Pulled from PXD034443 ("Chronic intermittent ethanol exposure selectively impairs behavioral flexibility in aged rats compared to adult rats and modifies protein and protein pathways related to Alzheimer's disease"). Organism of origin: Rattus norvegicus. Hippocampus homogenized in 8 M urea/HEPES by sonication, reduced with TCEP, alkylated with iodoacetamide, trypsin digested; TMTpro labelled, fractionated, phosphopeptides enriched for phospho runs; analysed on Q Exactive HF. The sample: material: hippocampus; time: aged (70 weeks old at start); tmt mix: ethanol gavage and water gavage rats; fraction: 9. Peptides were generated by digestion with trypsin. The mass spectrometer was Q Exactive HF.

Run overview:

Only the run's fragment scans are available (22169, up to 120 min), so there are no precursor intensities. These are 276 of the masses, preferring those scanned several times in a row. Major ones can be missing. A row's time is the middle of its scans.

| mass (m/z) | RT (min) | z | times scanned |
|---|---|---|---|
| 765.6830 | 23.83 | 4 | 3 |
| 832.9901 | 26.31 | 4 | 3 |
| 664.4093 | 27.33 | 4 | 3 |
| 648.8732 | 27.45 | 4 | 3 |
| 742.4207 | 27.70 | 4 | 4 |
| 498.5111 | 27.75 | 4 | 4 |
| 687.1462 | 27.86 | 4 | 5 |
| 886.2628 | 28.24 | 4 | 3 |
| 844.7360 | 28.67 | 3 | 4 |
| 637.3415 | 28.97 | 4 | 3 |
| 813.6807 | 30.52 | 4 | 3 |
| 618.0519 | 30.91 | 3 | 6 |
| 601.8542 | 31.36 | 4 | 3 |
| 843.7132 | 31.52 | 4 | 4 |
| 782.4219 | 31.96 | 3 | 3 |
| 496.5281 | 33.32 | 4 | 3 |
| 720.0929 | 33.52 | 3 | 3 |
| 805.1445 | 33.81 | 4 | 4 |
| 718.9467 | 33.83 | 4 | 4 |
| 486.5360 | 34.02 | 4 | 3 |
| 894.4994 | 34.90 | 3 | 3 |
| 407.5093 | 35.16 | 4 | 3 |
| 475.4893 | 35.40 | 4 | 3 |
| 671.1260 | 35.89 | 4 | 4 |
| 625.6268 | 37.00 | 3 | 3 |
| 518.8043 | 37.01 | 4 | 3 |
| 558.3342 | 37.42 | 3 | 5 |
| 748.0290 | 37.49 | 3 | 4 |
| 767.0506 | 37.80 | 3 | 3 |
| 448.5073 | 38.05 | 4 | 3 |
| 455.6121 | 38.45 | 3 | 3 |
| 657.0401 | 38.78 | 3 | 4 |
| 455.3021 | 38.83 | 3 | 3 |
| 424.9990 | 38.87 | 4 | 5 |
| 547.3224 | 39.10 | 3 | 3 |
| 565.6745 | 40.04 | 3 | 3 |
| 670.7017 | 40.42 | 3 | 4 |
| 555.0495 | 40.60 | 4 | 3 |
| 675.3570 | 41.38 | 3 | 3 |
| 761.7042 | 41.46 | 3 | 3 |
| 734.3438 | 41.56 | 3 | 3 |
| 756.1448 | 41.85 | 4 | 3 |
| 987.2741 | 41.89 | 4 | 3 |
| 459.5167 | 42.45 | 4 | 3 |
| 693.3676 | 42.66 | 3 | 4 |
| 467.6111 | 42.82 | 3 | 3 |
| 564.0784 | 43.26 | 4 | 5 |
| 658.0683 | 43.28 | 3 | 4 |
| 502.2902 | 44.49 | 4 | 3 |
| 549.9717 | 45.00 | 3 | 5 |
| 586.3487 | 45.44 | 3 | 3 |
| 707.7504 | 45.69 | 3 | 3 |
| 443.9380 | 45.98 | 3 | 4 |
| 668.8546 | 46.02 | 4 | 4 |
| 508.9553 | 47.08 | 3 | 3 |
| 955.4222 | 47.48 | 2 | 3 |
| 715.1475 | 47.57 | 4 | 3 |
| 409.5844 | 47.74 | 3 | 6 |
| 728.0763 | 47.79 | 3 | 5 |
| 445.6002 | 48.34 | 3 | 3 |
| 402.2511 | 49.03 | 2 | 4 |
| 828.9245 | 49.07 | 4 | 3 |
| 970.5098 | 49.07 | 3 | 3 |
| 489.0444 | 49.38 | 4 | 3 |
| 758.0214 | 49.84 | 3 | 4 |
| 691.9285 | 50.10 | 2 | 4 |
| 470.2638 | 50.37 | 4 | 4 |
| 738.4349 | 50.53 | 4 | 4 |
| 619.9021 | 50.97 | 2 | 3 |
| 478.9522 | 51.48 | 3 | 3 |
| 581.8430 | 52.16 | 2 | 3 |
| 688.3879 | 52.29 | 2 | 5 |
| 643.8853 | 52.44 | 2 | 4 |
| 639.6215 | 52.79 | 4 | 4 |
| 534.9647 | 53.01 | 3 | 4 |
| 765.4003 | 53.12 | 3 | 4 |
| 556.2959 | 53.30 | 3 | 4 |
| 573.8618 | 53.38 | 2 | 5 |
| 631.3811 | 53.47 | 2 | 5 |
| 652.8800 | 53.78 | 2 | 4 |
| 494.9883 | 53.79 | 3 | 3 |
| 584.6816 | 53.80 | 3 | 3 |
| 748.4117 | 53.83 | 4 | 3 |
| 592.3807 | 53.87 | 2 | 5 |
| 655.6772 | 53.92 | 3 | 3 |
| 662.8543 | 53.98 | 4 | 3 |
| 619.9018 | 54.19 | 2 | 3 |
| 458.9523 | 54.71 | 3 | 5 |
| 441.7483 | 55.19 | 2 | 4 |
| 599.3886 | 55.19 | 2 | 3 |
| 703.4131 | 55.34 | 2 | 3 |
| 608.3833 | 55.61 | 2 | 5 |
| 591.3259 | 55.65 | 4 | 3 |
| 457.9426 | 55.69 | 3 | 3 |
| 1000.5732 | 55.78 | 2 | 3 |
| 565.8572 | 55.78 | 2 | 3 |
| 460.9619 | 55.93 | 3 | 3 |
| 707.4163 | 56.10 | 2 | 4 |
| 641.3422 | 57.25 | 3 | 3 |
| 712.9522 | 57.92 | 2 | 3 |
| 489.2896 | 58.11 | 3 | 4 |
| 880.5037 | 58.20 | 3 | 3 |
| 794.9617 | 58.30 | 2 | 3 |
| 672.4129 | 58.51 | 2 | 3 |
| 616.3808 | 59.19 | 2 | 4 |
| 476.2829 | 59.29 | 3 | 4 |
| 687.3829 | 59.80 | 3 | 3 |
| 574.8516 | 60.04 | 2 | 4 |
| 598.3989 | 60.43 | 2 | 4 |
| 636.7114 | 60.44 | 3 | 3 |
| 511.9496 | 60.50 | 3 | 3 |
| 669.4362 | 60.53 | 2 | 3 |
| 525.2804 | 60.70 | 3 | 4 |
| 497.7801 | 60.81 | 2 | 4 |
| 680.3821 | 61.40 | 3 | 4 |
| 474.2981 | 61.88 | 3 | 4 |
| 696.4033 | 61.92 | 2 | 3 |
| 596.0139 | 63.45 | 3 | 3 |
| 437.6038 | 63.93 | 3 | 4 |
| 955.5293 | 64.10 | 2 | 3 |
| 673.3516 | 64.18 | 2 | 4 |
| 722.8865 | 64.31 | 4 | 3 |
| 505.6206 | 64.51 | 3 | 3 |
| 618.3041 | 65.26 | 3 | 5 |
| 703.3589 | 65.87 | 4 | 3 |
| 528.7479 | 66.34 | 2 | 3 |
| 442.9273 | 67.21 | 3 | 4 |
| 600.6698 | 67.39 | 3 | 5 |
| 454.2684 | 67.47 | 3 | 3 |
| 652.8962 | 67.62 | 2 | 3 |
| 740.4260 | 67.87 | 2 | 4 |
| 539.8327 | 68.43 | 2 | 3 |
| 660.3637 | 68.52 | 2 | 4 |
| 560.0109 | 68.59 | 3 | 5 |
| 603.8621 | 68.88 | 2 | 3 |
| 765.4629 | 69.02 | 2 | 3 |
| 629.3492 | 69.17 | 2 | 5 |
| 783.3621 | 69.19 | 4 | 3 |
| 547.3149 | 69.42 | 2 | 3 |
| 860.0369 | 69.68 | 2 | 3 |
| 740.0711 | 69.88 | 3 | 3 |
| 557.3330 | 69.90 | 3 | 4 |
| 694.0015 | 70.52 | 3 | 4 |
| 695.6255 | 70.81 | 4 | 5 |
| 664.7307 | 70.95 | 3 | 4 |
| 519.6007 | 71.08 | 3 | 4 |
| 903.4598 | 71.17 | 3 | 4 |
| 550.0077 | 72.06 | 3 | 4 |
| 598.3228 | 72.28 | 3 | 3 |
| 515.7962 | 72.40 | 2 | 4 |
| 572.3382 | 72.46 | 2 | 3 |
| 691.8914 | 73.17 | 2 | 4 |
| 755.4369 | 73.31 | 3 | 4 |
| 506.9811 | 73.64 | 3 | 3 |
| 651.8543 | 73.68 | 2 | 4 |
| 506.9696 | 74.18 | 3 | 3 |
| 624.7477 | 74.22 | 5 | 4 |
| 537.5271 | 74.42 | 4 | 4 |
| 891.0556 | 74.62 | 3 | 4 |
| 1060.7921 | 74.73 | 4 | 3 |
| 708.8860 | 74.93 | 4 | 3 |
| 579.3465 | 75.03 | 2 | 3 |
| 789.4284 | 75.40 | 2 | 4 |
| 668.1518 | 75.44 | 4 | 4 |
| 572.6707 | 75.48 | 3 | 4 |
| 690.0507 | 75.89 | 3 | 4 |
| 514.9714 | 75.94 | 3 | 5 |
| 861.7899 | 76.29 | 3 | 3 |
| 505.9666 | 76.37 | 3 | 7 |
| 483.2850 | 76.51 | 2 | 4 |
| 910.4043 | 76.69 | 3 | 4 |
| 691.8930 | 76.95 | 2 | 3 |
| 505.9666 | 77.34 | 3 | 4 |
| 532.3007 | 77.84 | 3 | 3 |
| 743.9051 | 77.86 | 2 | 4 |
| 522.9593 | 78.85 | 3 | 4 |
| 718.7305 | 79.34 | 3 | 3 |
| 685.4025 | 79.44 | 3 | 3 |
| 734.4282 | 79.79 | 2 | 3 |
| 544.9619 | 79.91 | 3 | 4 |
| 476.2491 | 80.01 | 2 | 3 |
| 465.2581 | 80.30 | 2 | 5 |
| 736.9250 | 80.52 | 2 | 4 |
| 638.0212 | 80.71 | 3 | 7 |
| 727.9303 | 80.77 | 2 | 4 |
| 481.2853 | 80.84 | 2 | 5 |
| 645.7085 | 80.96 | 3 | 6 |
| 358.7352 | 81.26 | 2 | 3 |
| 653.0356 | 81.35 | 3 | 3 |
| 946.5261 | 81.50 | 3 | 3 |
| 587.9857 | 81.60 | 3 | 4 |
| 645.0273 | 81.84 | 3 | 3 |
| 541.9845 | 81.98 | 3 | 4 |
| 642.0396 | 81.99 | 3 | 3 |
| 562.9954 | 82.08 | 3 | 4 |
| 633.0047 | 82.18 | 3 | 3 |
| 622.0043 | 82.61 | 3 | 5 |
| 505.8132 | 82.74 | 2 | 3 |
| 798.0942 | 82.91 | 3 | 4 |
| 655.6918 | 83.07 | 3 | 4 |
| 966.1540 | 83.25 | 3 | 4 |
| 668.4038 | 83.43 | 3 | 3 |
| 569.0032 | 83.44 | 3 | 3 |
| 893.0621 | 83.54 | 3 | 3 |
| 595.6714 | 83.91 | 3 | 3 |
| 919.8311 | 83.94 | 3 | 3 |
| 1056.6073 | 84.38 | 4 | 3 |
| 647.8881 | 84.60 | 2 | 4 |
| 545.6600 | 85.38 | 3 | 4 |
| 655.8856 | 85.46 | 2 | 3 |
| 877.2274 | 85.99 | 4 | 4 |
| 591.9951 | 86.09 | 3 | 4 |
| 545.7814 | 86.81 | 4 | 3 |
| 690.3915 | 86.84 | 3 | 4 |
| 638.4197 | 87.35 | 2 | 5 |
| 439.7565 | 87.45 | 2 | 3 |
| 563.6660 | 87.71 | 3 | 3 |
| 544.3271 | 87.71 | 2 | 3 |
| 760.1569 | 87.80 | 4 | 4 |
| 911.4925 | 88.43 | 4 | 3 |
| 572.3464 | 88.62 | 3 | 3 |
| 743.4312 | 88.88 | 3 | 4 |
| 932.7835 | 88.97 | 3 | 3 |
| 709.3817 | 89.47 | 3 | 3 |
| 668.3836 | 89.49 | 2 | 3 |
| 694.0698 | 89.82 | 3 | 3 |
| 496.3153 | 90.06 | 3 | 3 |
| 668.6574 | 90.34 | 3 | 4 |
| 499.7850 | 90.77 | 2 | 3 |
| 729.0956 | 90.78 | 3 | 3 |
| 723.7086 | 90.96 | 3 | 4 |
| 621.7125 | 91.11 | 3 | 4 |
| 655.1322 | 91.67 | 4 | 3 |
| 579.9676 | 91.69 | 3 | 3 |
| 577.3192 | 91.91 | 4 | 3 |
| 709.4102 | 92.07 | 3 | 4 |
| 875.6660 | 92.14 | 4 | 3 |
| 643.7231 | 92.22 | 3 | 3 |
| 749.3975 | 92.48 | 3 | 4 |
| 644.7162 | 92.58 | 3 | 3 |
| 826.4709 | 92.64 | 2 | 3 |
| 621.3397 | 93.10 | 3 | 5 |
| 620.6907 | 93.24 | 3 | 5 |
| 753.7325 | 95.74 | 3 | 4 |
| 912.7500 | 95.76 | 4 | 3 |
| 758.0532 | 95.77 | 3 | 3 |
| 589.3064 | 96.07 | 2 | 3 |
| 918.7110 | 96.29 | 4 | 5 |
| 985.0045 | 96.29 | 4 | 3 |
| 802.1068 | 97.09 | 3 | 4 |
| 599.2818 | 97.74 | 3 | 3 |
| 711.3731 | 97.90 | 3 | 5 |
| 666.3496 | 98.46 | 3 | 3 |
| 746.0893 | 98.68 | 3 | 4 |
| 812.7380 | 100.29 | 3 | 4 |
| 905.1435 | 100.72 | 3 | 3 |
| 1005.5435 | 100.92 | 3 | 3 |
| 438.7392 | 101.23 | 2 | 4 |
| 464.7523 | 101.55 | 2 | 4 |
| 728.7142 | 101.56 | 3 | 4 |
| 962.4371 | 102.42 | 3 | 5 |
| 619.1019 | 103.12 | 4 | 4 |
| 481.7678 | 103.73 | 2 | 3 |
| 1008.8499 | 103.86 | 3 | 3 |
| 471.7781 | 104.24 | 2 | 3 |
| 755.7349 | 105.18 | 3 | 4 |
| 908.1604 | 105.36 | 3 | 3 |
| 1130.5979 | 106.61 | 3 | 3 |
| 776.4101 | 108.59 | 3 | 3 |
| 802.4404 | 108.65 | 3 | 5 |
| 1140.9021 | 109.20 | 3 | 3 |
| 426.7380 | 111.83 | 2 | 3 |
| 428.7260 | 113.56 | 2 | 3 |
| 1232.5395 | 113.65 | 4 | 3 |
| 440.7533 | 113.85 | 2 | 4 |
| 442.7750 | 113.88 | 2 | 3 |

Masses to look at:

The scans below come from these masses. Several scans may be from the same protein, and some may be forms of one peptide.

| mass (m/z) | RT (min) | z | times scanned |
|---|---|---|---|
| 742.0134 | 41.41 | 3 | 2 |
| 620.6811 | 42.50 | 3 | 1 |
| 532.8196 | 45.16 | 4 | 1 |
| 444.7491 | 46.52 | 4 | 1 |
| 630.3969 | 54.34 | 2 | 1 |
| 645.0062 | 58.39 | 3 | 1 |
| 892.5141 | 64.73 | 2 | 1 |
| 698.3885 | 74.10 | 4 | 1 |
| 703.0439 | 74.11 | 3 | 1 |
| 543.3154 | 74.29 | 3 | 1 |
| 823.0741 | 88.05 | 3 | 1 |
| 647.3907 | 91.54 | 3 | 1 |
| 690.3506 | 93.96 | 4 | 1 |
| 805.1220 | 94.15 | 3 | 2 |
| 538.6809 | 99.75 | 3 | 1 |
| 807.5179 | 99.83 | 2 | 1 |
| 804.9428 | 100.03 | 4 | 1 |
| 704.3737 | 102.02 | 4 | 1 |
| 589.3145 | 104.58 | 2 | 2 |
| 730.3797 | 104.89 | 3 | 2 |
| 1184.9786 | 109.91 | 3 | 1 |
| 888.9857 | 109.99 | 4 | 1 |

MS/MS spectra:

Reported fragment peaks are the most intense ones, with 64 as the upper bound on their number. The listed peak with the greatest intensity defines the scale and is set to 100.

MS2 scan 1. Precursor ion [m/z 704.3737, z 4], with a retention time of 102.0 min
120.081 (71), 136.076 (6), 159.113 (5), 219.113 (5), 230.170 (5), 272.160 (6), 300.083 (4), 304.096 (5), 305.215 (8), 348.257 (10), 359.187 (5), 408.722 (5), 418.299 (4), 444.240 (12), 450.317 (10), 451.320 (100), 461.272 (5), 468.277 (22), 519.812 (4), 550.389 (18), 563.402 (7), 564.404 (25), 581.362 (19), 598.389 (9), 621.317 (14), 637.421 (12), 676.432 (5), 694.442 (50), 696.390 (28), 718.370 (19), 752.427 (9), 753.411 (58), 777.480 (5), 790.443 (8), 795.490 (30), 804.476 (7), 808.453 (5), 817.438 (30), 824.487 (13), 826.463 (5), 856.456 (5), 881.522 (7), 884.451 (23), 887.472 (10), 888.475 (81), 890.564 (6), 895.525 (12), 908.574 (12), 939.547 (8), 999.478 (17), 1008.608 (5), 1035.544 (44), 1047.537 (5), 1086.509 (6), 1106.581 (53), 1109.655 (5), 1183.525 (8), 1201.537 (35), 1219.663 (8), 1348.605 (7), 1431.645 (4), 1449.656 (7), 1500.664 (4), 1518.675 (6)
Possible peptides: {"(tmtpro)-YLDGMDSDFTSVTGLLTGSVK(tmtpro)": "99%"}
Protein: BET1-like protein (Bet1l, O35152)
Peak identities:
- y1, 451.320
- y2, 550.389
- y3, 637.421
- y4, 694.442
- y5, 795.490
- y6, 908.574
- b1, 468.277
- b2, 581.362
- b3, 696.390
- b4, 753.411
- b5, 884.451
- b6, 999.478
- b7, 1086.509
- b8, 1201.537
- b9, 1348.605
- b10, 1449.656
- y4-18, 676.432
- y5-18, 777.480
- y6-18, 890.564
- b8-18, 1183.525
- b10-18, 1431.645
- b11-18, 1518.675
- a5, 856.456
- TGL internal, 272.160
- DGM internal, 304.096
- Imm-F, 120.081
- Imm-Y, 136.076
- intact tag, 305.215

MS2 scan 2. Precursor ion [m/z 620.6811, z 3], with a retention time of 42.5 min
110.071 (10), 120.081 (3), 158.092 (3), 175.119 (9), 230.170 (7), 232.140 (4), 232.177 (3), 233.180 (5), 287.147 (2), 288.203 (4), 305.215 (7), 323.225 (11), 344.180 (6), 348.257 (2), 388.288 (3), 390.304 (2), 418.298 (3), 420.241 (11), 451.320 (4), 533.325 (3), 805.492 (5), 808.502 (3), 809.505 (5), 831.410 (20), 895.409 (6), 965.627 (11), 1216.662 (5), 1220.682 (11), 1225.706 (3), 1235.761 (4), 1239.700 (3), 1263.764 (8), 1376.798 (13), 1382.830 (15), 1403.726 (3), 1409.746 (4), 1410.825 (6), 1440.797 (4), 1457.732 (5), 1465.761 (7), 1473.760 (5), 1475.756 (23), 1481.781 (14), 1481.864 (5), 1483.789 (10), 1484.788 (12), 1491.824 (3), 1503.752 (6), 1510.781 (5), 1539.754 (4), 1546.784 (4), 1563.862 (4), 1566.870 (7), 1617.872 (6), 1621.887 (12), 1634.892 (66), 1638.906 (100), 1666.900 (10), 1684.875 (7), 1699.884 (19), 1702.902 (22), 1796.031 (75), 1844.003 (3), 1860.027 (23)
Possible peptides: {"(tmtpro)-DIK(tmtpro)PSNFAM(ox)GR": "90%"}
Protein: non-specific serine/threonine protein kinase (Ttbk2, A0A8I6AER0)
Peak identities:
- y1, 175.119
- y2, 232.140
- y8, 895.409
- y10, 1440.797
- b1, 420.241
- b2, 533.325
- b3, 965.627
- b6, 1263.764
- b7, 1410.825
- b8, 1481.864
- y1-17, 158.092
- y8-64, 831.410
- y10-64, 1376.798
- a6, 1235.761
- a7, 1382.830
- p, 1860.027
- Imm-F, 120.081
- intact tag, 305.215

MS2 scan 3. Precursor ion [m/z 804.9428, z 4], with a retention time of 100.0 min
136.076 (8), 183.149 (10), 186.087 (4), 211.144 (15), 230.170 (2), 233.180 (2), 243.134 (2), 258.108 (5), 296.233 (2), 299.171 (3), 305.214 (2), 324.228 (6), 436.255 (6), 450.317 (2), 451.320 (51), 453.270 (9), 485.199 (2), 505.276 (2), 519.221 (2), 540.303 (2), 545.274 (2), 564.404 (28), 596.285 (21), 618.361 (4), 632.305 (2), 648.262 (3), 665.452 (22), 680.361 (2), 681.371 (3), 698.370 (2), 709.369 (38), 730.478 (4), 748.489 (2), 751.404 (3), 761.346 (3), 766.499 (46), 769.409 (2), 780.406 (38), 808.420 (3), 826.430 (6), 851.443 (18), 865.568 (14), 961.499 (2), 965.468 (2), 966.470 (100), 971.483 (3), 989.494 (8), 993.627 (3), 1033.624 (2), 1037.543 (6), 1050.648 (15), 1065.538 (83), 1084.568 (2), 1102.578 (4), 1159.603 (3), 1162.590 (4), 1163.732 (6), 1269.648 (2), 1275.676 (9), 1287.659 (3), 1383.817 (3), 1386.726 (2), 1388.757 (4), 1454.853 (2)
Possible peptides: {"(tmtpro)-MC(cam)LAADVPLIESGTAGYLGQVTTIK(tmtpro)": "99%"}
Protein: SUMO-activating enzyme subunit 2 (Uba2, B1WC32)
Peak identities:
- y1, 451.320
- y2, 564.404
- y3, 665.452
- y4, 766.499
- y5, 865.568
- y6, 993.627
- y7, 1050.648
- y8, 1163.732
- y10, 1383.817
- y11, 1454.853
- b1, 436.255
- b2, 596.285
- b3, 709.369
- b4, 780.406
- b5, 851.443
- b6, 966.470
- b7, 1065.538
- b8, 1162.590
- b9, 1275.676
- b10, 1388.757
- y4-18, 748.489
- y7-17, 1033.624
- a3, 681.371
- a7, 1037.543
- PL-28 internal, 183.149
- GQ internal, 186.087
- PL internal, 211.144
- IE internal, 243.134
- AAD internal, 258.108
- LGQ internal, 299.171
- PLI internal, 324.228
- PLIE internal, 453.270
- PLIES internal, 540.303
- Imm-Y, 136.076
- intact tag, 305.214

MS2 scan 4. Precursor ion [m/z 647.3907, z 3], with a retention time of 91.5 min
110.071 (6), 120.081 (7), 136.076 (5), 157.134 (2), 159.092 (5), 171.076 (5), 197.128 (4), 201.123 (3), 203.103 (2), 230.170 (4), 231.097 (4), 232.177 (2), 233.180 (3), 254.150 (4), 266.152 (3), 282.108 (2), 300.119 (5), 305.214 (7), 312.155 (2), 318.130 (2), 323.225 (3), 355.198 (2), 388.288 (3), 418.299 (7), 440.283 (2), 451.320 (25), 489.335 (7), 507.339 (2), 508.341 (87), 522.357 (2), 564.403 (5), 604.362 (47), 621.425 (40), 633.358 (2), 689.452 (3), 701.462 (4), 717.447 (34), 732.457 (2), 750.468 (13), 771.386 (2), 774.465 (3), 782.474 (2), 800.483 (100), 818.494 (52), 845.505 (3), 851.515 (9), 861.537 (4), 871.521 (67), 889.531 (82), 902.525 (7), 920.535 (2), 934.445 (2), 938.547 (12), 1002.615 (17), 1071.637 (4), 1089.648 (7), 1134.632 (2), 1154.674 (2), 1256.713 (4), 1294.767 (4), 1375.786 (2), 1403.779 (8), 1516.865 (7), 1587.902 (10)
Possible peptides: {"(tmtpro)-LADITAISTELGK(tmtpro)": "99%"}
Protein: Pleckstrin homology domain-containing family M member 2 (Plekhm2, D4A932)
Peak identities:
- y1, 451.320
- y2, 508.341
- y3, 621.425
- y4, 750.468
- y5, 851.515
- y6, 938.547
- b1, 418.299
- b2, 489.335
- b3, 604.362
- b4, 717.447
- b5, 818.494
- b6, 889.531
- b7, 1002.615
- b8, 1089.648
- y4-18, 732.457
- y6-18, 920.535
- b5-18, 800.483
- b6-18, 871.521
- b8-18, 1071.637
- a4, 689.452
- a6, 861.537
- IS internal, 201.123
- TE-28 internal, 203.103
- TE internal, 231.097
- STE-18 internal, 300.119
- STE internal, 318.130
- intact tag, 305.214

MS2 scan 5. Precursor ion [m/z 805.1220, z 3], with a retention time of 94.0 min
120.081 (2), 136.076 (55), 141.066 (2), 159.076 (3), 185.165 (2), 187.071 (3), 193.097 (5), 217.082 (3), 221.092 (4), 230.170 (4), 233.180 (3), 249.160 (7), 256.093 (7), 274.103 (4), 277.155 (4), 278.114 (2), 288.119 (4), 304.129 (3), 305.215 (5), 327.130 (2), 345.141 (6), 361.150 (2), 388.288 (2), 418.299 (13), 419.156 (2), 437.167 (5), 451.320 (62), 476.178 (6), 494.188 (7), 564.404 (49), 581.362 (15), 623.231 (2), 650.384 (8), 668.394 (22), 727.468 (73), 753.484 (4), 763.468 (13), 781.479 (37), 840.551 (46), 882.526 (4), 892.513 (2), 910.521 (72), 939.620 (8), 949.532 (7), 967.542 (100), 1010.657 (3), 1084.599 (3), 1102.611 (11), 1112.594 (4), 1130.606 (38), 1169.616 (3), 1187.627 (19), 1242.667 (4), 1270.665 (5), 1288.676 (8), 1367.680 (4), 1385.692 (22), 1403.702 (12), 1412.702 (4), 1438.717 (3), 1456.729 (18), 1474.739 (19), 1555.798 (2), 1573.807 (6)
Possible peptides: {"(tmtpro)-LYSLEGYGTDAVIYIK(tmtpro)": "99%"}
Protein: [Pyruvate dehydrogenase (acetyl-transferring)] kinase isozyme 1, mitochondrial (Pdk1, Q63065)
Peak identities:
- y1, 451.320
- y2, 564.404
- y3, 727.468
- y4, 840.551
- y5, 939.620
- y6, 1010.657
- b1, 418.299
- b2, 581.362
- b3, 668.394
- b4, 781.479
- b5, 910.521
- b6, 967.542
- b7, 1130.606
- b8, 1187.627
- b9, 1288.676
- b10, 1403.702
- b11, 1474.739
- b12, 1573.807
- b3-18, 650.384
- b4-18, 763.468
- b5-18, 892.513
- b6-18, 949.532
- b7-18, 1112.594
- b8-18, 1169.616
- b9-18, 1270.665
- b10-18, 1385.692
- b11-18, 1456.729
- b12-18, 1555.798
- a4, 753.484
- a5, 882.526
- a7, 1102.611
- GT-18 internal, 141.066
- GT internal, 159.076
- EG internal, 187.071
- GY-28 internal, 193.097
- TD internal, 217.082
- GY internal, 221.092
- IY-28 internal, 249.160
- GTD-18 internal, 256.093
- GTD internal, 274.103
- IY internal, 277.155
- GYG internal, 278.114
- TDA internal, 288.119
- GTDA internal, 345.141
- YGTD internal, 437.167
- Imm-Y, 136.076
- intact tag, 305.215

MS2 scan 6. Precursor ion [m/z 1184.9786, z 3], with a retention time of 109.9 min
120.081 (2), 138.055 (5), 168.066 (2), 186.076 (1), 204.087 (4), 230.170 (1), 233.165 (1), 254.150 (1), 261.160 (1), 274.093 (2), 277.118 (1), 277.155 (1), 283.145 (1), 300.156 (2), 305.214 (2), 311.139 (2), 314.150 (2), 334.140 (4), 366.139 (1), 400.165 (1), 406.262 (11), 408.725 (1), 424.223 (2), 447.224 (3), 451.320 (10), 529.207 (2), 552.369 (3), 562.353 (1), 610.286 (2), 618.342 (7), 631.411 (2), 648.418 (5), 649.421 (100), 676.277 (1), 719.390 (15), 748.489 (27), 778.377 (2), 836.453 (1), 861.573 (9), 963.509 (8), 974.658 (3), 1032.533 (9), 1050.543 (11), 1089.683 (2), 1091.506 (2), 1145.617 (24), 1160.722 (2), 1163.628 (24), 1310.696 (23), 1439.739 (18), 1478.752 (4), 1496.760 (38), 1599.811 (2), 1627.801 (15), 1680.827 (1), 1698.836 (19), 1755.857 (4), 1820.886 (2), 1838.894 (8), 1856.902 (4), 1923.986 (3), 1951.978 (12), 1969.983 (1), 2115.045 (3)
Possible peptides: {"(tmtpro)-TPDTPFSLFEGMAGTIYFLADLLVPTK(tmtpro)": "99%"}
Protein: Glutathione S-transferase LANCL1 (Lancl1, Q9QX69)
Peak identities:
- y1, 451.320
- y2, 552.369
- y3, 649.421
- y4, 748.489
- y5, 861.573
- y6, 974.658
- y7, 1089.683
- y8, 1160.722
- b1, 406.262
- b3, 618.342
- b4, 719.390
- b6, 963.509
- b7, 1050.543
- b8, 1163.628
- b9, 1310.696
- b10, 1439.739
- b11, 1496.760
- b12, 1627.801
- b13, 1698.836
- b14, 1755.857
- b15, 1856.902
- b16, 1969.983
- y3-18, 631.411
- b7-18, 1032.533
- b8-18, 1145.617
- b11-18, 1478.752
- b13-18, 1680.827
- b15-18, 1838.894
- b16-18, 1951.978
- b17-18, 2115.045
- a12, 1599.811
- LF-28 internal, 233.165
- LF internal, 261.160
- FE internal, 277.118
- IY internal, 277.155
- YF-28 internal, 283.145
- LAD internal, 300.156
- YF internal, 311.139
- FEG internal, 334.140
- IYF internal, 424.223
- LFEG internal, 447.224
- Imm-F, 120.081
- intact tag, 305.214

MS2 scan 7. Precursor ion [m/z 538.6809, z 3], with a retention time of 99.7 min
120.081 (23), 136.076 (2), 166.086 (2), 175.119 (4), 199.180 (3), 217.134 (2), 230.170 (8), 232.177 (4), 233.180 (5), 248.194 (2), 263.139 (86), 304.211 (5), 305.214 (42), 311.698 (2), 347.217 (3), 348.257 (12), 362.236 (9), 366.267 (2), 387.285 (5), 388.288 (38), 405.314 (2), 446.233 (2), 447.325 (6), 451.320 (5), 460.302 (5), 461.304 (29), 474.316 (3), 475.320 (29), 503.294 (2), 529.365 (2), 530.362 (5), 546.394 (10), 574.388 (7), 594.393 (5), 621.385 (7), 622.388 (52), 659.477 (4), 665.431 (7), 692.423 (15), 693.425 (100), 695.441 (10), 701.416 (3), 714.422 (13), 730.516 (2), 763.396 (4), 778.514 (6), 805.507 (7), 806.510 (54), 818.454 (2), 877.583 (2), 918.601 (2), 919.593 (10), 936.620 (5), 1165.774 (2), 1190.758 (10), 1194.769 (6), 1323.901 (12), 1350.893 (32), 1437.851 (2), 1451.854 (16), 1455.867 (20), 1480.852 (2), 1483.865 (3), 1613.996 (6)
Possible peptides: {"(tmtpro)-GIFAIIK(tmtpro)PF": "99%"}
Protein: Similar to 3110080A02Rik protein (Predicted) (Ttpal, A6JX39)
Peak identities:
- y1, 166.086
- y2, 263.139
- y3, 695.441
- y5(2+), 461.304
- b1, 362.236
- b2, 475.320
- b3, 622.388
- b4, 693.425
- b5, 806.510
- b6, 919.593
- a2, 447.325
- a3, 594.393
- a4, 665.431
- a5, 778.514
- K(tmtpro)P internal, 530.362
- IK(tmtpro) internal, 546.394
- IIK(tmtpro) internal, 659.477
- AIIK(tmtpro) internal, 730.516
- Imm-F, 120.081
- intact tag, 305.214

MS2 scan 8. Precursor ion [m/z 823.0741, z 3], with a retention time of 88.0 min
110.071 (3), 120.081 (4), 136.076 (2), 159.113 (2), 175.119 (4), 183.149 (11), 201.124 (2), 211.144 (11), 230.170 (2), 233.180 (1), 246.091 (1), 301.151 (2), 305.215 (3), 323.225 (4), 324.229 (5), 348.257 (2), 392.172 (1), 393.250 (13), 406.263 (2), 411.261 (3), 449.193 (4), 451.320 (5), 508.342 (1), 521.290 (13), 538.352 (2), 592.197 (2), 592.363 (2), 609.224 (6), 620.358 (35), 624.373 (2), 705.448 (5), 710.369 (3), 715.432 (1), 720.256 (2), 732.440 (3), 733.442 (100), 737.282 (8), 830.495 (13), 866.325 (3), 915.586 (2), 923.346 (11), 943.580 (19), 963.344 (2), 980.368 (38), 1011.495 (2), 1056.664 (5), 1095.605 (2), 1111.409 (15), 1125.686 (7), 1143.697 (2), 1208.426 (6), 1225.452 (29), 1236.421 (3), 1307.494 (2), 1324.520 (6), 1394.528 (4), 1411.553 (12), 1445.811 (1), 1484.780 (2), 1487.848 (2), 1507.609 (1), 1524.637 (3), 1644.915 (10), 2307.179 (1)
Possible peptides: {"(tmtpro)-TDVIPLLSVNMGGEQC(cam)GGC(cam)R": "99%"}
Protein: Pleckstrin homology domain-containing family M member 2 (Plekhm2, D4A932)
Peak identities:
- y1, 175.119
- y3, 392.172
- y4, 449.193
- y5, 609.224
- y6, 737.282
- y7, 866.325
- y8, 923.346
- y9, 980.368
- y10, 1111.409
- y11, 1225.452
- y12, 1324.520
- y13, 1411.553
- y14, 1524.637
- b1, 406.263
- b2, 521.290
- b3, 620.358
- b4, 733.442
- b5, 830.495
- b6, 943.580
- b7, 1056.664
- b8, 1143.697
- b11, 1487.848
- y5-17, 592.197
- y6-17, 720.256
- y9-17, 963.344
- y11-17, 1208.426
- y12-17, 1307.494
- y13-17, 1394.528
- y14-17, 1507.609
- b4-18, 715.432
- b8-18, 1125.686
- a3, 592.363
- a4, 705.448
- a6, 915.586
- IP-28 internal, 183.149
- LS internal, 201.124
- IP internal, 211.144
- NM internal, 246.091
- SVN internal, 301.151
- IPL internal, 324.229
- PLLS internal, 411.261
- PLLSVN internal, 624.373
- intact tag, 305.215

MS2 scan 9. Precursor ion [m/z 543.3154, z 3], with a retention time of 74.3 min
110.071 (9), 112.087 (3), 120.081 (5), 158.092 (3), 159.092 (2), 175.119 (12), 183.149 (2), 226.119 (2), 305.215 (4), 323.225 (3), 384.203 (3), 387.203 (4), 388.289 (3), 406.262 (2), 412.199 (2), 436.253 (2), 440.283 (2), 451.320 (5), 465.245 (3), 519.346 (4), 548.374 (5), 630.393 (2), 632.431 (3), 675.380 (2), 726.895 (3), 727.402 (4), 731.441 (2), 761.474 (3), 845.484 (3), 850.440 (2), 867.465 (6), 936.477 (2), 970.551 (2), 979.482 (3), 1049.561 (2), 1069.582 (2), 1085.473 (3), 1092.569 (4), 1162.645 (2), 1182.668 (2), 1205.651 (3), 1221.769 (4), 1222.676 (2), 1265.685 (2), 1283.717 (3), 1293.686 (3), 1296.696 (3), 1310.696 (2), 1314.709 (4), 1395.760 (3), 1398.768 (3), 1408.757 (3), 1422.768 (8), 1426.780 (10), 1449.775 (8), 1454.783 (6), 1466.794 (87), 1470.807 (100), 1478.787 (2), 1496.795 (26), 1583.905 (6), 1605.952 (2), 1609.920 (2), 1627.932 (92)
Possible peptides: {"(tmtpro)-TLLENTAITIGR plus a sodium ion in place of a proton (+21.982 Da), site not determined": "40%"}
Protein: Transportin 2 (Tnpo2, D3ZER6), if the peptide is right
Peak identities:
- y1, 175.119
- y6, 630.393
- y7, 731.441
- y8, 845.484
- y11, 1222.676
- b1, 406.262
- b2, 519.346
- b3, 632.431
- b7, 1069.582
- b8, 1182.668
- b9, 1283.717
- y1-17, 158.092
- y9-17, 979.482
- y10-17, 1092.569
- y11-17, 1205.651
- p, 1627.932
- Imm-R-17, 112.087
- intact tag, 305.215

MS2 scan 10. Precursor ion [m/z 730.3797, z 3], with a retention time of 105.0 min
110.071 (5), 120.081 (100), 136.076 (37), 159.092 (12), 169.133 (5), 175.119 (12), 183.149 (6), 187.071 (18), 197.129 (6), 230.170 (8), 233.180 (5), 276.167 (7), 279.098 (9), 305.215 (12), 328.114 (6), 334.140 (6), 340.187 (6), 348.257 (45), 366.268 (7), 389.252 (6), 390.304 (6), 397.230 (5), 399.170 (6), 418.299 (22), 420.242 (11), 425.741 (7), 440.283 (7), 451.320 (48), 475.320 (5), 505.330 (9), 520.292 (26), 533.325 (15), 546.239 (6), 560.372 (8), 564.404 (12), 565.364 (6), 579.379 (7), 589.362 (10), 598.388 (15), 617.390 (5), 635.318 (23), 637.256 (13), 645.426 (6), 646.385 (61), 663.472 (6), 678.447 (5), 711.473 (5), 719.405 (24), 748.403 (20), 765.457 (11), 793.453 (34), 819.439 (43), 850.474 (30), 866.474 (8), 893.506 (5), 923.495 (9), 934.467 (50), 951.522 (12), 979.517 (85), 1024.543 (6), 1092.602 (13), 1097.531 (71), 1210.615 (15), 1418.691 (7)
Possible peptides: {"(tmtpro)-IGGGGFGEIYDALDMLTR": "99%"}
Protein: non-specific serine/threonine protein kinase (Ttbk2, A0A8I6AER0)
Peak identities:
- y1, 175.119
- y2, 276.167
- y3, 389.252
- y4, 520.292
- y5, 635.318
- y6, 748.403
- y7, 819.439
- y8, 934.467
- y9, 1097.531
- y10, 1210.615
- b1, 418.299
- b2, 475.320
- b4, 589.362
- b5, 646.385
- b6, 793.453
- b7, 850.474
- b8, 979.517
- b9, 1092.602
- a1, 390.304
- a6, 765.457
- a8, 951.522
- GE internal, 187.071
- YD internal, 279.098
- FGE internal, 334.140
- Imm-F, 120.081
- Imm-Y, 136.076
- intact tag, 305.215

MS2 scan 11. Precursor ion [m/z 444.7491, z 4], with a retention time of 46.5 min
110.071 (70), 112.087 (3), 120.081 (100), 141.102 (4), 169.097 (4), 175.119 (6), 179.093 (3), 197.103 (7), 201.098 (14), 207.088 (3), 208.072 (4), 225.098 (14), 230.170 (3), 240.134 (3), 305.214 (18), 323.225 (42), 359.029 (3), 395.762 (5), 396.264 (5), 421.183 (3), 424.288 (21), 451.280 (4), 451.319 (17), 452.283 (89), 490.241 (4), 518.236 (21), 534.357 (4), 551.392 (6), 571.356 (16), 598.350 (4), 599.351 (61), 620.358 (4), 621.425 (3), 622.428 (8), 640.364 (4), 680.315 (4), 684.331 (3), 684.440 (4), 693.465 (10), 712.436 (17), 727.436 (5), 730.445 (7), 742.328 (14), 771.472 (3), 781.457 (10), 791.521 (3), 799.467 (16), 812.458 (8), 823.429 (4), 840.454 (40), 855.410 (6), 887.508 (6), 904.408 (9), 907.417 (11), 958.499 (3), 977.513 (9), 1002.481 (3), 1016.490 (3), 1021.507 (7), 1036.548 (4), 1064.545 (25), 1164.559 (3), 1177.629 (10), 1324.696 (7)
Possible peptides: no reliable match

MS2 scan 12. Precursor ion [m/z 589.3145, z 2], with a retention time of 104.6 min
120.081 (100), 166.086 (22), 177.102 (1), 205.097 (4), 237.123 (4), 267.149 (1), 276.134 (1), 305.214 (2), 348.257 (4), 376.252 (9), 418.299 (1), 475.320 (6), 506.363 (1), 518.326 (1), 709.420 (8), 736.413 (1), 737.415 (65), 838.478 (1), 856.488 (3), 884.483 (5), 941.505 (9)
Possible peptides: {"(tmtpro)-AVDFFGAF": "99%"}
Protein: SEC24 homolog C, COPII coat complex component (Sec24c, A0A0G2K626)
Peak identities:
- y1, 166.086
- y2, 237.123
- b1, 376.252
- b2, 475.320
- b4, 737.415
- b5, 884.483
- b6, 941.505
- y3-18, 276.134
- a1, 348.257
- a4, 709.420
- a5, 856.488
- FG-28 internal, 177.102
- FG internal, 205.097
- Imm-F, 120.081
- intact tag, 305.214

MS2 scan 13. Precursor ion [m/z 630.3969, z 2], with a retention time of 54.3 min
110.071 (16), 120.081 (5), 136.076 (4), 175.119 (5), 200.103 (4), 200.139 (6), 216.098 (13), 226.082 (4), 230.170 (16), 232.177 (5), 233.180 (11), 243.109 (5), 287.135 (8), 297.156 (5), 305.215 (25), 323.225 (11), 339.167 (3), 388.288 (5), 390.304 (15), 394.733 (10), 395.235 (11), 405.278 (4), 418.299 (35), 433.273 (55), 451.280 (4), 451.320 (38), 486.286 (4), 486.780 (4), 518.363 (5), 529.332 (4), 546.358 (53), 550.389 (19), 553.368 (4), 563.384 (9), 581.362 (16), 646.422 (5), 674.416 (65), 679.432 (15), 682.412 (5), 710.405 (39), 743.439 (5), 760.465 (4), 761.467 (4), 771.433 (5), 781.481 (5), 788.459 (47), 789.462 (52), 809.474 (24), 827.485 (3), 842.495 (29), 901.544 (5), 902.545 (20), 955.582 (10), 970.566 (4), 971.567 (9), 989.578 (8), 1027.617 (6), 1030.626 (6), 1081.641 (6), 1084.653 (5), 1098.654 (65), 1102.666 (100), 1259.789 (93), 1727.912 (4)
Possible peptides: {"(tmtpro)-LGAQARALR": "45%"}
Protein: DNA replication factor Cdt1 (Cdt1, D3ZKD4), if the peptide is right
Peak identities:
- y1, 175.119
- y8, 842.495
- b1, 418.299
- b3, 546.358
- b4, 674.416
- b6(2+), 451.280
- a1, 390.304
- a3, 518.363
- a4, 646.422
- p, 1259.789
- intact tag, 305.215

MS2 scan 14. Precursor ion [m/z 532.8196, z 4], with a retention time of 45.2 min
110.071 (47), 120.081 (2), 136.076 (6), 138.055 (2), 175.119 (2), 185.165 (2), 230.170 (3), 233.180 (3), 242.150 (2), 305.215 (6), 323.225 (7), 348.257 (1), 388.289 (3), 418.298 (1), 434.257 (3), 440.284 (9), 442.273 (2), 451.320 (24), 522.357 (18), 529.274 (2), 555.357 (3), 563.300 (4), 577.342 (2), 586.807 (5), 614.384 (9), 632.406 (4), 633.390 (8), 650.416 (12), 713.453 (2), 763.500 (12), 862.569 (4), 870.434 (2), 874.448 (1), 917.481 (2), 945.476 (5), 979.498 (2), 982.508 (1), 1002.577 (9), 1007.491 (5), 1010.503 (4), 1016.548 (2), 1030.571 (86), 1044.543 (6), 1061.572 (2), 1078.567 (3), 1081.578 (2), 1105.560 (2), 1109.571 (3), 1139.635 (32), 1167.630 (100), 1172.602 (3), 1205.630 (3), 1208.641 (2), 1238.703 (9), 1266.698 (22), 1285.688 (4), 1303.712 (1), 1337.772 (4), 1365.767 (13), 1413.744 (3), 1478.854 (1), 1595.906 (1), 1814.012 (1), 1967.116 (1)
Possible peptides: {"EAK(tmtpro)EEYLVVIQAK(tmtpro)": "99%"}
Protein: Cadherin-8 (Cdh8, O54800)
Peak identities:
- y1, 451.320
- y2, 522.357
- y3, 650.416
- y4, 763.500
- y5, 862.569
- b3, 633.390
- b7, 1167.630
- b8, 1266.698
- b9, 1365.767
- b10, 1478.854
- y3-18, 632.406
- b5-17, 874.448
- a7, 1139.635
- a8, 1238.703
- a9, 1337.772
- IQ internal, 242.150
- VVIQ internal, 440.284
- Imm-Y, 136.076
- intact tag, 305.215

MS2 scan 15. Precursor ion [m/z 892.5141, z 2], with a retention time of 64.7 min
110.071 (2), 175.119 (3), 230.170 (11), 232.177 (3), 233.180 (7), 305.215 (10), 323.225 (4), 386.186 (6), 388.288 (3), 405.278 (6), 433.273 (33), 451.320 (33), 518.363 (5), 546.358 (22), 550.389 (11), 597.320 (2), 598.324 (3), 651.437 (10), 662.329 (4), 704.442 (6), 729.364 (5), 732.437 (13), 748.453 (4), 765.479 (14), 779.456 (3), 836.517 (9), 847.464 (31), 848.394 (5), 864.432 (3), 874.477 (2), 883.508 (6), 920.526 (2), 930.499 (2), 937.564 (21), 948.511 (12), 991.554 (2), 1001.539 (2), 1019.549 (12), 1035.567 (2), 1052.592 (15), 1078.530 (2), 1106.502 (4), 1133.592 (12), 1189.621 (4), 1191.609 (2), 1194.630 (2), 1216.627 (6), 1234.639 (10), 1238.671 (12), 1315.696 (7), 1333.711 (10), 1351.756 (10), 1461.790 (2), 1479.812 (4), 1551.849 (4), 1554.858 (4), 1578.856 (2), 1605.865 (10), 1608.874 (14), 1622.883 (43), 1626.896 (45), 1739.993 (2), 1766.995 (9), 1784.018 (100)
Possible peptides: {"(tmtpro)-QLWDTANTVK(tmtpro)": "99%"}
Protein: Glycogen [starch] synthase, muscle (Gys1, A2RRU1)
Peak identities:
- y1, 451.320
- y2, 550.389
- y3, 651.437
- y4, 765.479
- y5, 836.517
- y6, 937.564
- y7, 1052.592
- y8, 1238.671
- y9, 1351.756
- b1, 433.273
- b2, 546.358
- b3, 732.437
- b4, 847.464
- b5, 948.511
- b6, 1019.549
- b7, 1133.592
- b8, 1234.639
- b9, 1333.711
- y4-17, 748.453
- y7-17, 1035.567
- b5-18, 930.499
- b6-18, 1001.539
- b8-18, 1216.627
- b9-18, 1315.696
- a1, 405.278
- a2, 518.363
- a3, 704.442
- a6, 991.554
- p-18(2+), 883.508
- p, 1784.018
- intact tag, 305.215

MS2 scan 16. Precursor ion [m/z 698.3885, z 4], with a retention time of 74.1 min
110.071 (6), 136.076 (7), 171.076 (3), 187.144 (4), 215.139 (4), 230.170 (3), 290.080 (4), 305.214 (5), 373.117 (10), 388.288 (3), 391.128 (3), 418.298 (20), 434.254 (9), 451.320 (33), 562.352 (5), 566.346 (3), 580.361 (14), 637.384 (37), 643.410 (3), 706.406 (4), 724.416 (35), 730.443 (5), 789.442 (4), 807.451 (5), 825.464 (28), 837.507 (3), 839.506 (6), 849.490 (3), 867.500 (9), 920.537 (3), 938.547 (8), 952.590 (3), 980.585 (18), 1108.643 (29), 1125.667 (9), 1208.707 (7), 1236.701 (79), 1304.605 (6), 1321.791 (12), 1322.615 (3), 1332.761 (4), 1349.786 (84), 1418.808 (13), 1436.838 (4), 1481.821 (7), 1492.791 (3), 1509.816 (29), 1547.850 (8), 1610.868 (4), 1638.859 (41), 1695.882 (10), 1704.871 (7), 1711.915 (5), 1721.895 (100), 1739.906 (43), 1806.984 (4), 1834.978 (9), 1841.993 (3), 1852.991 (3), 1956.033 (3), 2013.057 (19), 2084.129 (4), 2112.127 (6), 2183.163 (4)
Possible peptides: {"(tmtpro)-IPQSHIQQIC(cam)ETILTSGEK(tmtpro)": "99%"}
Protein: Glutathione S-transferase LANCL1 (Lancl1, Q9QX69)
Peak identities:
- y1, 451.320
- y2, 580.361
- y3, 637.384
- y4, 724.416
- y5, 825.464
- y6, 938.547
- b1, 418.298
- b3, 643.410
- b4, 730.443
- b5, 867.500
- b5(2+), 434.254
- b6, 980.585
- b7, 1108.643
- b8, 1236.701
- b9, 1349.786
- b10, 1509.816
- b11, 1638.859
- b12, 1739.906
- b13, 1852.991
- y2-18, 562.352
- y4-18, 706.406
- y5-18, 807.451
- y6-18, 920.537
- b5-18, 849.490
- b9-17, 1332.761
- b10-17, 1492.791
- b12-18, 1721.895
- b13-18, 1834.978
- a5, 839.506
- a6, 952.590
- a8, 1208.707
- a9, 1321.791
- a10, 1481.821
- a11, 1610.868
- a12, 1711.915
- TI-28 internal, 187.144
- TI internal, 215.139
- C(cam)E internal, 290.080
- C(cam)ET-18 internal, 373.117
- C(cam)ET internal, 391.128
- Imm-H, 110.071
- intact tag, 305.214

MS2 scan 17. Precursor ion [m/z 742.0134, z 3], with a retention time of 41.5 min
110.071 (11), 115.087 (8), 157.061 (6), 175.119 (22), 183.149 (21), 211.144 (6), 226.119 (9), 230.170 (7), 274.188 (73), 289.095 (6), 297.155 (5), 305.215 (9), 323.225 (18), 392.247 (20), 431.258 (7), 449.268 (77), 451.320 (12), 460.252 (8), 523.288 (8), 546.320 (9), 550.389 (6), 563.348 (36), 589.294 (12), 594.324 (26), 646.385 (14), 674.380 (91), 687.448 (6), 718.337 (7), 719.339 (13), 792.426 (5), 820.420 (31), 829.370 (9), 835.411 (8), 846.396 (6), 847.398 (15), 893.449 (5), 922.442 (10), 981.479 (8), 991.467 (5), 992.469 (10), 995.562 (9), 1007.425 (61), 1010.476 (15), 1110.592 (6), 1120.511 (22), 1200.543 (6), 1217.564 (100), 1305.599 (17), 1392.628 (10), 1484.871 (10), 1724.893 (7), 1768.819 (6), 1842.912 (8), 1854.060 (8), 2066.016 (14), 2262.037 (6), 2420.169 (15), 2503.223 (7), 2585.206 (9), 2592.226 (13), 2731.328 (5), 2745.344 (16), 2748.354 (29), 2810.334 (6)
Possible peptides: {"(tmtpro)-SGPQC(cam)SSPIC(cam)QEEADVR": "99%"}
Protein: Palmdelphin (Palmd, Q4KM62)
Peak identities:
- y1, 175.119
- y2, 274.188
- y4, 460.252
- y5, 589.294
- y6, 718.337
- y7, 846.396
- b1, 392.247
- b2, 449.268
- b3, 546.320
- b4, 674.380
- y7-17, 829.370
- b2-18, 431.258
- a4, 646.385
- intact tag, 305.215

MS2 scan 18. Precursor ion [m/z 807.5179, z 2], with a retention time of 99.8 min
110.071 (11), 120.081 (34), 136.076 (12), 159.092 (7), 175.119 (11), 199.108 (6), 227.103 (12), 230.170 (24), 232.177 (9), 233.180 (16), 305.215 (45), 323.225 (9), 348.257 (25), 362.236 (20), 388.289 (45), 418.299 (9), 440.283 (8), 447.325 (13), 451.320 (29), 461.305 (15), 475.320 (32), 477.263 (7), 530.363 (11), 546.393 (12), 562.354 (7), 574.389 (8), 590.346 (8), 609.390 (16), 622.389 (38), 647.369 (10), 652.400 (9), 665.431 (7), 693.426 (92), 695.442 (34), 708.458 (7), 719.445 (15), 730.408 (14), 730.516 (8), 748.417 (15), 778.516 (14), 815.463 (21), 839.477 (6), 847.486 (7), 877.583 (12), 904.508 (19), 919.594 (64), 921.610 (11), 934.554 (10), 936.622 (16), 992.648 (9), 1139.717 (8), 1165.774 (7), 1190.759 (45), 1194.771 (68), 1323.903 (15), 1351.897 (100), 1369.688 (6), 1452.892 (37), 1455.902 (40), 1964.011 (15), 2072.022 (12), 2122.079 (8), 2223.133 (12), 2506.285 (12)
The same neutral mass as scan 7, in a different charge state and at about the same time. Recurring here: that scan's b1, b2, b3, b4, b6, y3 and y5(2+).
Possible peptides: {"(tmtpro)-GIFAIIK(tmtpro)PF": "99%"}
Protein: Similar to 3110080A02Rik protein (Predicted) (Ttpal, A6JX39)
Peak identities:
- y3, 695.442
- y5, 921.610
- y5(2+), 461.305
- y6, 992.648
- y7, 1139.717
- b1, 362.236
- b2, 475.320
- b3, 622.389
- b4, 693.426
- b6, 919.594
- b7, 1351.897
- a2, 447.325
- a4, 665.431
- a7, 1323.903
- AIIK(tmtpro) internal, 730.516
- Imm-F, 120.081
- intact tag, 305.215

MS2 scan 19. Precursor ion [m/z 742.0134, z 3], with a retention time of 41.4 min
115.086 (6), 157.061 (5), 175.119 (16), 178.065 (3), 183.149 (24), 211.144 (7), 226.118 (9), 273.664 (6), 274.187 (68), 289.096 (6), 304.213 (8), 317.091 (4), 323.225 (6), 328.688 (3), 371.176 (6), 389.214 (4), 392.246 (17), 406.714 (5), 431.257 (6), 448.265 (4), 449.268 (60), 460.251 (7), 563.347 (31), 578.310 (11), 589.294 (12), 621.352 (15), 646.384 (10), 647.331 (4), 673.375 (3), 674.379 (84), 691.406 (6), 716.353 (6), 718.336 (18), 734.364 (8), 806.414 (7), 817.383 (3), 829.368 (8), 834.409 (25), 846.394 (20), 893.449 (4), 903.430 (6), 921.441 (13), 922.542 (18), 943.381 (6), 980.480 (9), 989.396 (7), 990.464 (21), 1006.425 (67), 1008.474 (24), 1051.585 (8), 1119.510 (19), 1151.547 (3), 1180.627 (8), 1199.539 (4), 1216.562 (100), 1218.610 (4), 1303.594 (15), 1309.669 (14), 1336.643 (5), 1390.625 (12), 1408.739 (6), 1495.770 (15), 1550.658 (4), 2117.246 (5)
Same precursor as scan 17 and at about the same time. Shared peaks include that scan's b2, b4, y1, y2, y4, y5, y6 and y7.
Possible peptides: {"(tmtpro)-SGPQC(cam)SSPIC(cam)QEEADVR": "99%"}
Protein: Palmdelphin (Palmd, Q4KM62)
Peak identities:
- y1, 175.119
- y2, 274.187
- y3, 389.214
- y4, 460.251
- y5, 589.294
- y6, 718.336
- y7, 846.394
- y8, 1006.425
- y9, 1119.510
- y10, 1216.562
- y11, 1303.594
- y12, 1390.625
- y13, 1550.658
- b1, 392.246
- b2, 449.268
- b4, 674.379
- b5, 834.409
- b6, 921.441
- b7, 1008.474
- b9, 1218.610
- y7-17, 829.368
- y8-17, 989.396
- y10-17, 1199.539
- b2-18, 431.257
- b5-17, 817.383
- b6-18, 903.430
- b7-18, 990.464
- a4, 646.384
- a5, 806.414
- a6, 893.449
- a7, 980.480
- PI-28 internal, 183.149
- PI internal, 211.144
- PQ internal, 226.118
- QC(cam) internal, 289.096
- PIC(cam) internal, 371.176

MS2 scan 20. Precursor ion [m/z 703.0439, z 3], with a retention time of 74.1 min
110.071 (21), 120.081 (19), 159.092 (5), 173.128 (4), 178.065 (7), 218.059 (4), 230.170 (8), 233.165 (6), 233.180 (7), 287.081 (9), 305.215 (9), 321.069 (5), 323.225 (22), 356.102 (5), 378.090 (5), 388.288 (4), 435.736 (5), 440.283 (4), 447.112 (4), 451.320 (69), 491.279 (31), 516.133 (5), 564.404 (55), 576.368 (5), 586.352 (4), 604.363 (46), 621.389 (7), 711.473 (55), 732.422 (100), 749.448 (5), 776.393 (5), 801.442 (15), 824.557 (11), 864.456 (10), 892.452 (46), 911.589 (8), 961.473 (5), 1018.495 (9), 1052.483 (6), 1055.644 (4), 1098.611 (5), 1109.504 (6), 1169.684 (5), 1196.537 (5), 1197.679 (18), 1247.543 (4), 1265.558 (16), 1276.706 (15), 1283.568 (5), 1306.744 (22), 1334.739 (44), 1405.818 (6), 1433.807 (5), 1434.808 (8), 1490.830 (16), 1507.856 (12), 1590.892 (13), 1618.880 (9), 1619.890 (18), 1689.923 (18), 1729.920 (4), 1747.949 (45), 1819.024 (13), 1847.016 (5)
Possible peptides: {"(tmtpro)-GELQC(cam)C(cam)GSSLFLK(tmtpro)": "99%"}
Protein: Phospholipid-transporting ATPase ABCA3 (Abca3, A0A0G2K1Q8)
Peak identities:
- y1, 451.320
- y2, 564.404
- y3, 711.473
- y4, 824.557
- y5, 911.589
- y7, 1055.644
- b2, 491.279
- b3, 604.363
- b4, 732.422
- b5, 892.452
- b6, 1052.483
- b7, 1109.504
- b8, 1196.537
- b9, 1283.568
- b3-18, 586.352
- b9-18, 1265.558
- a3, 576.368
- a5, 864.456
- C(cam)G internal, 218.059
- C(cam)C(cam) internal, 321.069
- C(cam)C(cam)G internal, 378.090
- Imm-F, 120.081
- intact tag, 305.215

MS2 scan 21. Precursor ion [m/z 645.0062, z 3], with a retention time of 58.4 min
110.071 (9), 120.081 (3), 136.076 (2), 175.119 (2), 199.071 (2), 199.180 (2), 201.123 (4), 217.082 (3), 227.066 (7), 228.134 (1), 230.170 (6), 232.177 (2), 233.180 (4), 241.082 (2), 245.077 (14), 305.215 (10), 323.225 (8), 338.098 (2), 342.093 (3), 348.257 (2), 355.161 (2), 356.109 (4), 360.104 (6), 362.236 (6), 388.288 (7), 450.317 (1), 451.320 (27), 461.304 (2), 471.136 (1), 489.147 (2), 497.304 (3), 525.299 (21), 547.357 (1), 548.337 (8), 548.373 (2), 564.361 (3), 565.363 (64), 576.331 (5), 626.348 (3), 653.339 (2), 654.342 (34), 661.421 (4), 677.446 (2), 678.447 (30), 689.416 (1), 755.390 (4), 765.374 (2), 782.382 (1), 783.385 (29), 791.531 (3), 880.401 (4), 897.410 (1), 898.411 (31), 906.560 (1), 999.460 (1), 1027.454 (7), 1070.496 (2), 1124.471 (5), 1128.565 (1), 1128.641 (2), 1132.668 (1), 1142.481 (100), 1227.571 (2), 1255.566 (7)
Possible peptides: {"(tmtpro)-GYEEDEDIINK(tmtpro)": "99%"}
Protein: Torsin-1A (Tor1a, Q68G38)
Peak identities:
- y1, 451.320
- y2, 565.363
- y3, 678.447
- y4, 791.531
- y5, 906.560
- b1, 362.236
- b2, 525.299
- b3, 654.342
- b4, 783.385
- b5, 898.411
- b6, 1027.454
- b7, 1142.481
- b8, 1255.566
- y2-18, 547.357
- y2-17, 548.337
- y3-17, 661.421
- b4-18, 765.374
- b5-18, 880.401
- b7-18, 1124.471
- a2, 497.304
- a3, 626.348
- a4, 755.390
- a6, 999.460
- a8, 1227.571
- ED-28 internal, 217.082
- ED-18 internal, 227.066
- IN internal, 228.134
- ED internal, 245.077
- DED-18 internal, 342.093
- DED internal, 360.104
- EDED internal, 489.147
- Imm-Y, 136.076
- intact tag, 305.215

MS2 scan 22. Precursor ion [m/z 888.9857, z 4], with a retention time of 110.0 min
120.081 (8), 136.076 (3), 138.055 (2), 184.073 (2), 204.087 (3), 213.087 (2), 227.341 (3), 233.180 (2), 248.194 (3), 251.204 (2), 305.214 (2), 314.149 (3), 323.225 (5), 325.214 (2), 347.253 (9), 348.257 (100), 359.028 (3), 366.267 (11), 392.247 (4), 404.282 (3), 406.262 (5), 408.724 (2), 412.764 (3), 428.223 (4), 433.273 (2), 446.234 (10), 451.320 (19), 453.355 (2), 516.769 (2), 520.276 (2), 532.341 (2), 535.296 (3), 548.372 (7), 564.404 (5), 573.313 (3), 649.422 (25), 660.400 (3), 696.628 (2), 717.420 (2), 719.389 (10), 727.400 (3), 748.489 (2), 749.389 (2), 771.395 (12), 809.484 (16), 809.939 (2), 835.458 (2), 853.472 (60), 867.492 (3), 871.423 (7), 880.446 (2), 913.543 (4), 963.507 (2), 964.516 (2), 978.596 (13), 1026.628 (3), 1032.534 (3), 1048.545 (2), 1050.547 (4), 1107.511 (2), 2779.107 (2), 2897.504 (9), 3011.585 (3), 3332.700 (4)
The same neutral mass as scan 6, in a different charge state and at about the same time. Shared peaks include scan 6's b1, b4, b6, b7, y1, y3 and y4.
Possible peptides: {"(tmtpro)-TPDTPFSLFEGMAGTIYFLADLLVPTK(tmtpro)": "90%"}
Protein: Glutathione S-transferase LANCL1 (Lancl1, Q9QX69)
Peak identities:
- y1, 451.320
- y3, 649.422
- y3(2+), 325.214
- y4, 748.489
- b1, 406.262
- b4, 719.389
- b6, 963.507
- b7, 1050.547
- b7-18, 1032.534
- Imm-F, 120.081
- Imm-Y, 136.076
- intact tag, 305.214
- b6 isotope, 964.516

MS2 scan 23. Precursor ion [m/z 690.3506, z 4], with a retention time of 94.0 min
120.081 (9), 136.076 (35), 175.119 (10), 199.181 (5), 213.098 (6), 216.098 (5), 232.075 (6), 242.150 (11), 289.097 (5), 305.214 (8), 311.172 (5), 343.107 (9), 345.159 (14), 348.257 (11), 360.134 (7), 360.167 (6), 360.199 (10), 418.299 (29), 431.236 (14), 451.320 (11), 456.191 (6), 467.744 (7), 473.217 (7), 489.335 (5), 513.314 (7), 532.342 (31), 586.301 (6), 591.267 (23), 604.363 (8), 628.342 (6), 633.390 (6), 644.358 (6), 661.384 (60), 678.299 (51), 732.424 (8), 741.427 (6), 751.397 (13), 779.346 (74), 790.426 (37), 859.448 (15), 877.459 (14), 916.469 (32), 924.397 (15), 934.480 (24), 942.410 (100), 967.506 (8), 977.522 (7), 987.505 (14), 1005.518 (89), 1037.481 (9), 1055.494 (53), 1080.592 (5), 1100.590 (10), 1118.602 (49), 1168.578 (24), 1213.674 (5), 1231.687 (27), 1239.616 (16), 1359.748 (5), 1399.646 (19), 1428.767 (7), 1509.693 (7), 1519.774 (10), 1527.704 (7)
Possible peptides: {"(tmtpro)-LNEESGALLQC(cam)ALLYTSC(cam)AGQR": "99%"}
Protein: SEC24 homolog C, COPII coat complex component (Sec24c, A0A0G2K626)
Peak identities:
- y1, 175.119
- y3, 360.199
- y4, 431.236
- y5, 591.267
- y6, 678.299
- y7, 779.346
- y8, 942.410
- y9, 1055.494
- y10, 1168.578
- y11, 1239.616
- y12, 1399.646
- y13, 1527.704
- b1, 418.299
- b2, 532.342
- b3, 661.384
- b4, 790.426
- b5, 877.459
- b6, 934.480
- b7, 1005.518
- b8, 1118.602
- b9, 1231.687
- b10, 1359.748
- b11, 1519.774
- y8-18, 924.397
- y9-18, 1037.481
- y13-18, 1509.693
- b3-17, 644.358
- b5-18, 859.448
- b6-18, 916.469
- b7-18, 987.505
- b8-18, 1100.590
- b9-18, 1213.674
- a3, 633.390
- a7, 977.522
- SGA internal, 216.098
- C(cam)A internal, 232.075
- LQ internal, 242.150
- QC(cam) internal, 289.097
- C(cam)AL internal, 345.159
- QC(cam)A internal, 360.134
- LQC(cam)A internal, 473.217
- Imm-Y, 136.076
- intact tag, 305.214

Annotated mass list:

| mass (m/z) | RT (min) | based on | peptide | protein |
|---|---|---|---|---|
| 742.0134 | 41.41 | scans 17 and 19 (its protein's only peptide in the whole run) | (tmtpro)-SGPQC(cam)SSPIC(cam)QEEADVR | Palmd (rests on one peptide) |
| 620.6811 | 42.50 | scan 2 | (tmtpro)-DIK(tmtpro)PSNFAM(ox)GR | Ttbk2 |
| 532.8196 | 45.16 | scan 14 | EAK(tmtpro)EEYLVVIQAK(tmtpro) | Cdh8 |
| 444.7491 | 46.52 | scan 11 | unlabelled | - |
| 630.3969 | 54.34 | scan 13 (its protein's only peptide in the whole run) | (tmtpro)-LGAQARALR (only a guess) | Cdt1, if the peptide is right (rests on one peptide) |
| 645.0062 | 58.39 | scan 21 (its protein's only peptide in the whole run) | (tmtpro)-GYEEDEDIINK(tmtpro) | Tor1a (rests on one peptide) |
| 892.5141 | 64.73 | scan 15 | (tmtpro)-QLWDTANTVK(tmtpro) | Gys1 |
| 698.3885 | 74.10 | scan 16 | (tmtpro)-IPQSHIQQIC(cam)ETILTSGEK(tmtpro) | Lancl1 |
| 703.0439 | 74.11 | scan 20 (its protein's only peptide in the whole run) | (tmtpro)-GELQC(cam)C(cam)GSSLFLK(tmtpro) | Abca3 (rests on one peptide) |
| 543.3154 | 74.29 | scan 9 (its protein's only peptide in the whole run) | (tmtpro)-TLLENTAITIGR, carrying a sodium ion in place of a proton (+21.982 Da) at an undetermined site (only a guess) | Tnpo2, if the peptide is right (rests on one peptide) |
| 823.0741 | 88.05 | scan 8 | (tmtpro)-TDVIPLLSVNMGGEQC(cam)GGC(cam)R | Plekhm2 |
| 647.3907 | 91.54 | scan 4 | (tmtpro)-LADITAISTELGK(tmtpro) | Plekhm2 |
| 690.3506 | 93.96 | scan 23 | (tmtpro)-LNEESGALLQC(cam)ALLYTSC(cam)AGQR | Sec24c |
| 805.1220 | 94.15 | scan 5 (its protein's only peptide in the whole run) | (tmtpro)-LYSLEGYGTDAVIYIK(tmtpro) | Pdk1 (rests on one peptide) |
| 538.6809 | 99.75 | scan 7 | (tmtpro)-GIFAIIK(tmtpro)PF | Ttpal |
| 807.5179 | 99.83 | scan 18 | (tmtpro)-GIFAIIK(tmtpro)PF | Ttpal |
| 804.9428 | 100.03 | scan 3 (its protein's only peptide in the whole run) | (tmtpro)-MC(cam)LAADVPLIESGTAGYLGQVTTIK(tmtpro) | Uba2 (rests on one peptide) |
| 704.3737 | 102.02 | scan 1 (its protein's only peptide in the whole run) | (tmtpro)-YLDGMDSDFTSVTGLLTGSVK(tmtpro) | Bet1l (rests on one peptide) |
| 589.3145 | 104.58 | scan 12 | (tmtpro)-AVDFFGAF | Sec24c |
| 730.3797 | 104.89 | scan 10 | (tmtpro)-IGGGGFGEIYDALDMLTR | Ttbk2 |
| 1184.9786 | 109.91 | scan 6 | (tmtpro)-TPDTPFSLFEGMAGTIYFLADLLVPTK(tmtpro) | Lancl1 |
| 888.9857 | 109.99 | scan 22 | (tmtpro)-TPDTPFSLFEGMAGTIYFLADLLVPTK(tmtpro) | Lancl1 |

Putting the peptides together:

- Scans 2 and 10: 2 peptides of non-specific serine/threonine protein kinase (Ttbk2, A0A8I6AER0). These scans cover residues 96-113 and 210-220 of its 1311 residues.
- Scans 4 and 8: 2 peptides of Pleckstrin homology domain-containing family M member 2 (Plekhm2, D4A932). These scans cover residues 823-842 and 930-942 of its 1031 residues.
- Scans 6, 16 and 22: 2 peptides of Glutathione S-transferase LANCL1 (Lancl1, Q9QX69). These scans cover residues 174-192 and 365-391 of its 399 residues.
- Scans 12 and 23: 2 peptides of SEC24 homolog C, COPII coat complex component (Sec24c, A0A0G2K626). These scans cover residues 787-794 and 823-844 of its 1118 residues.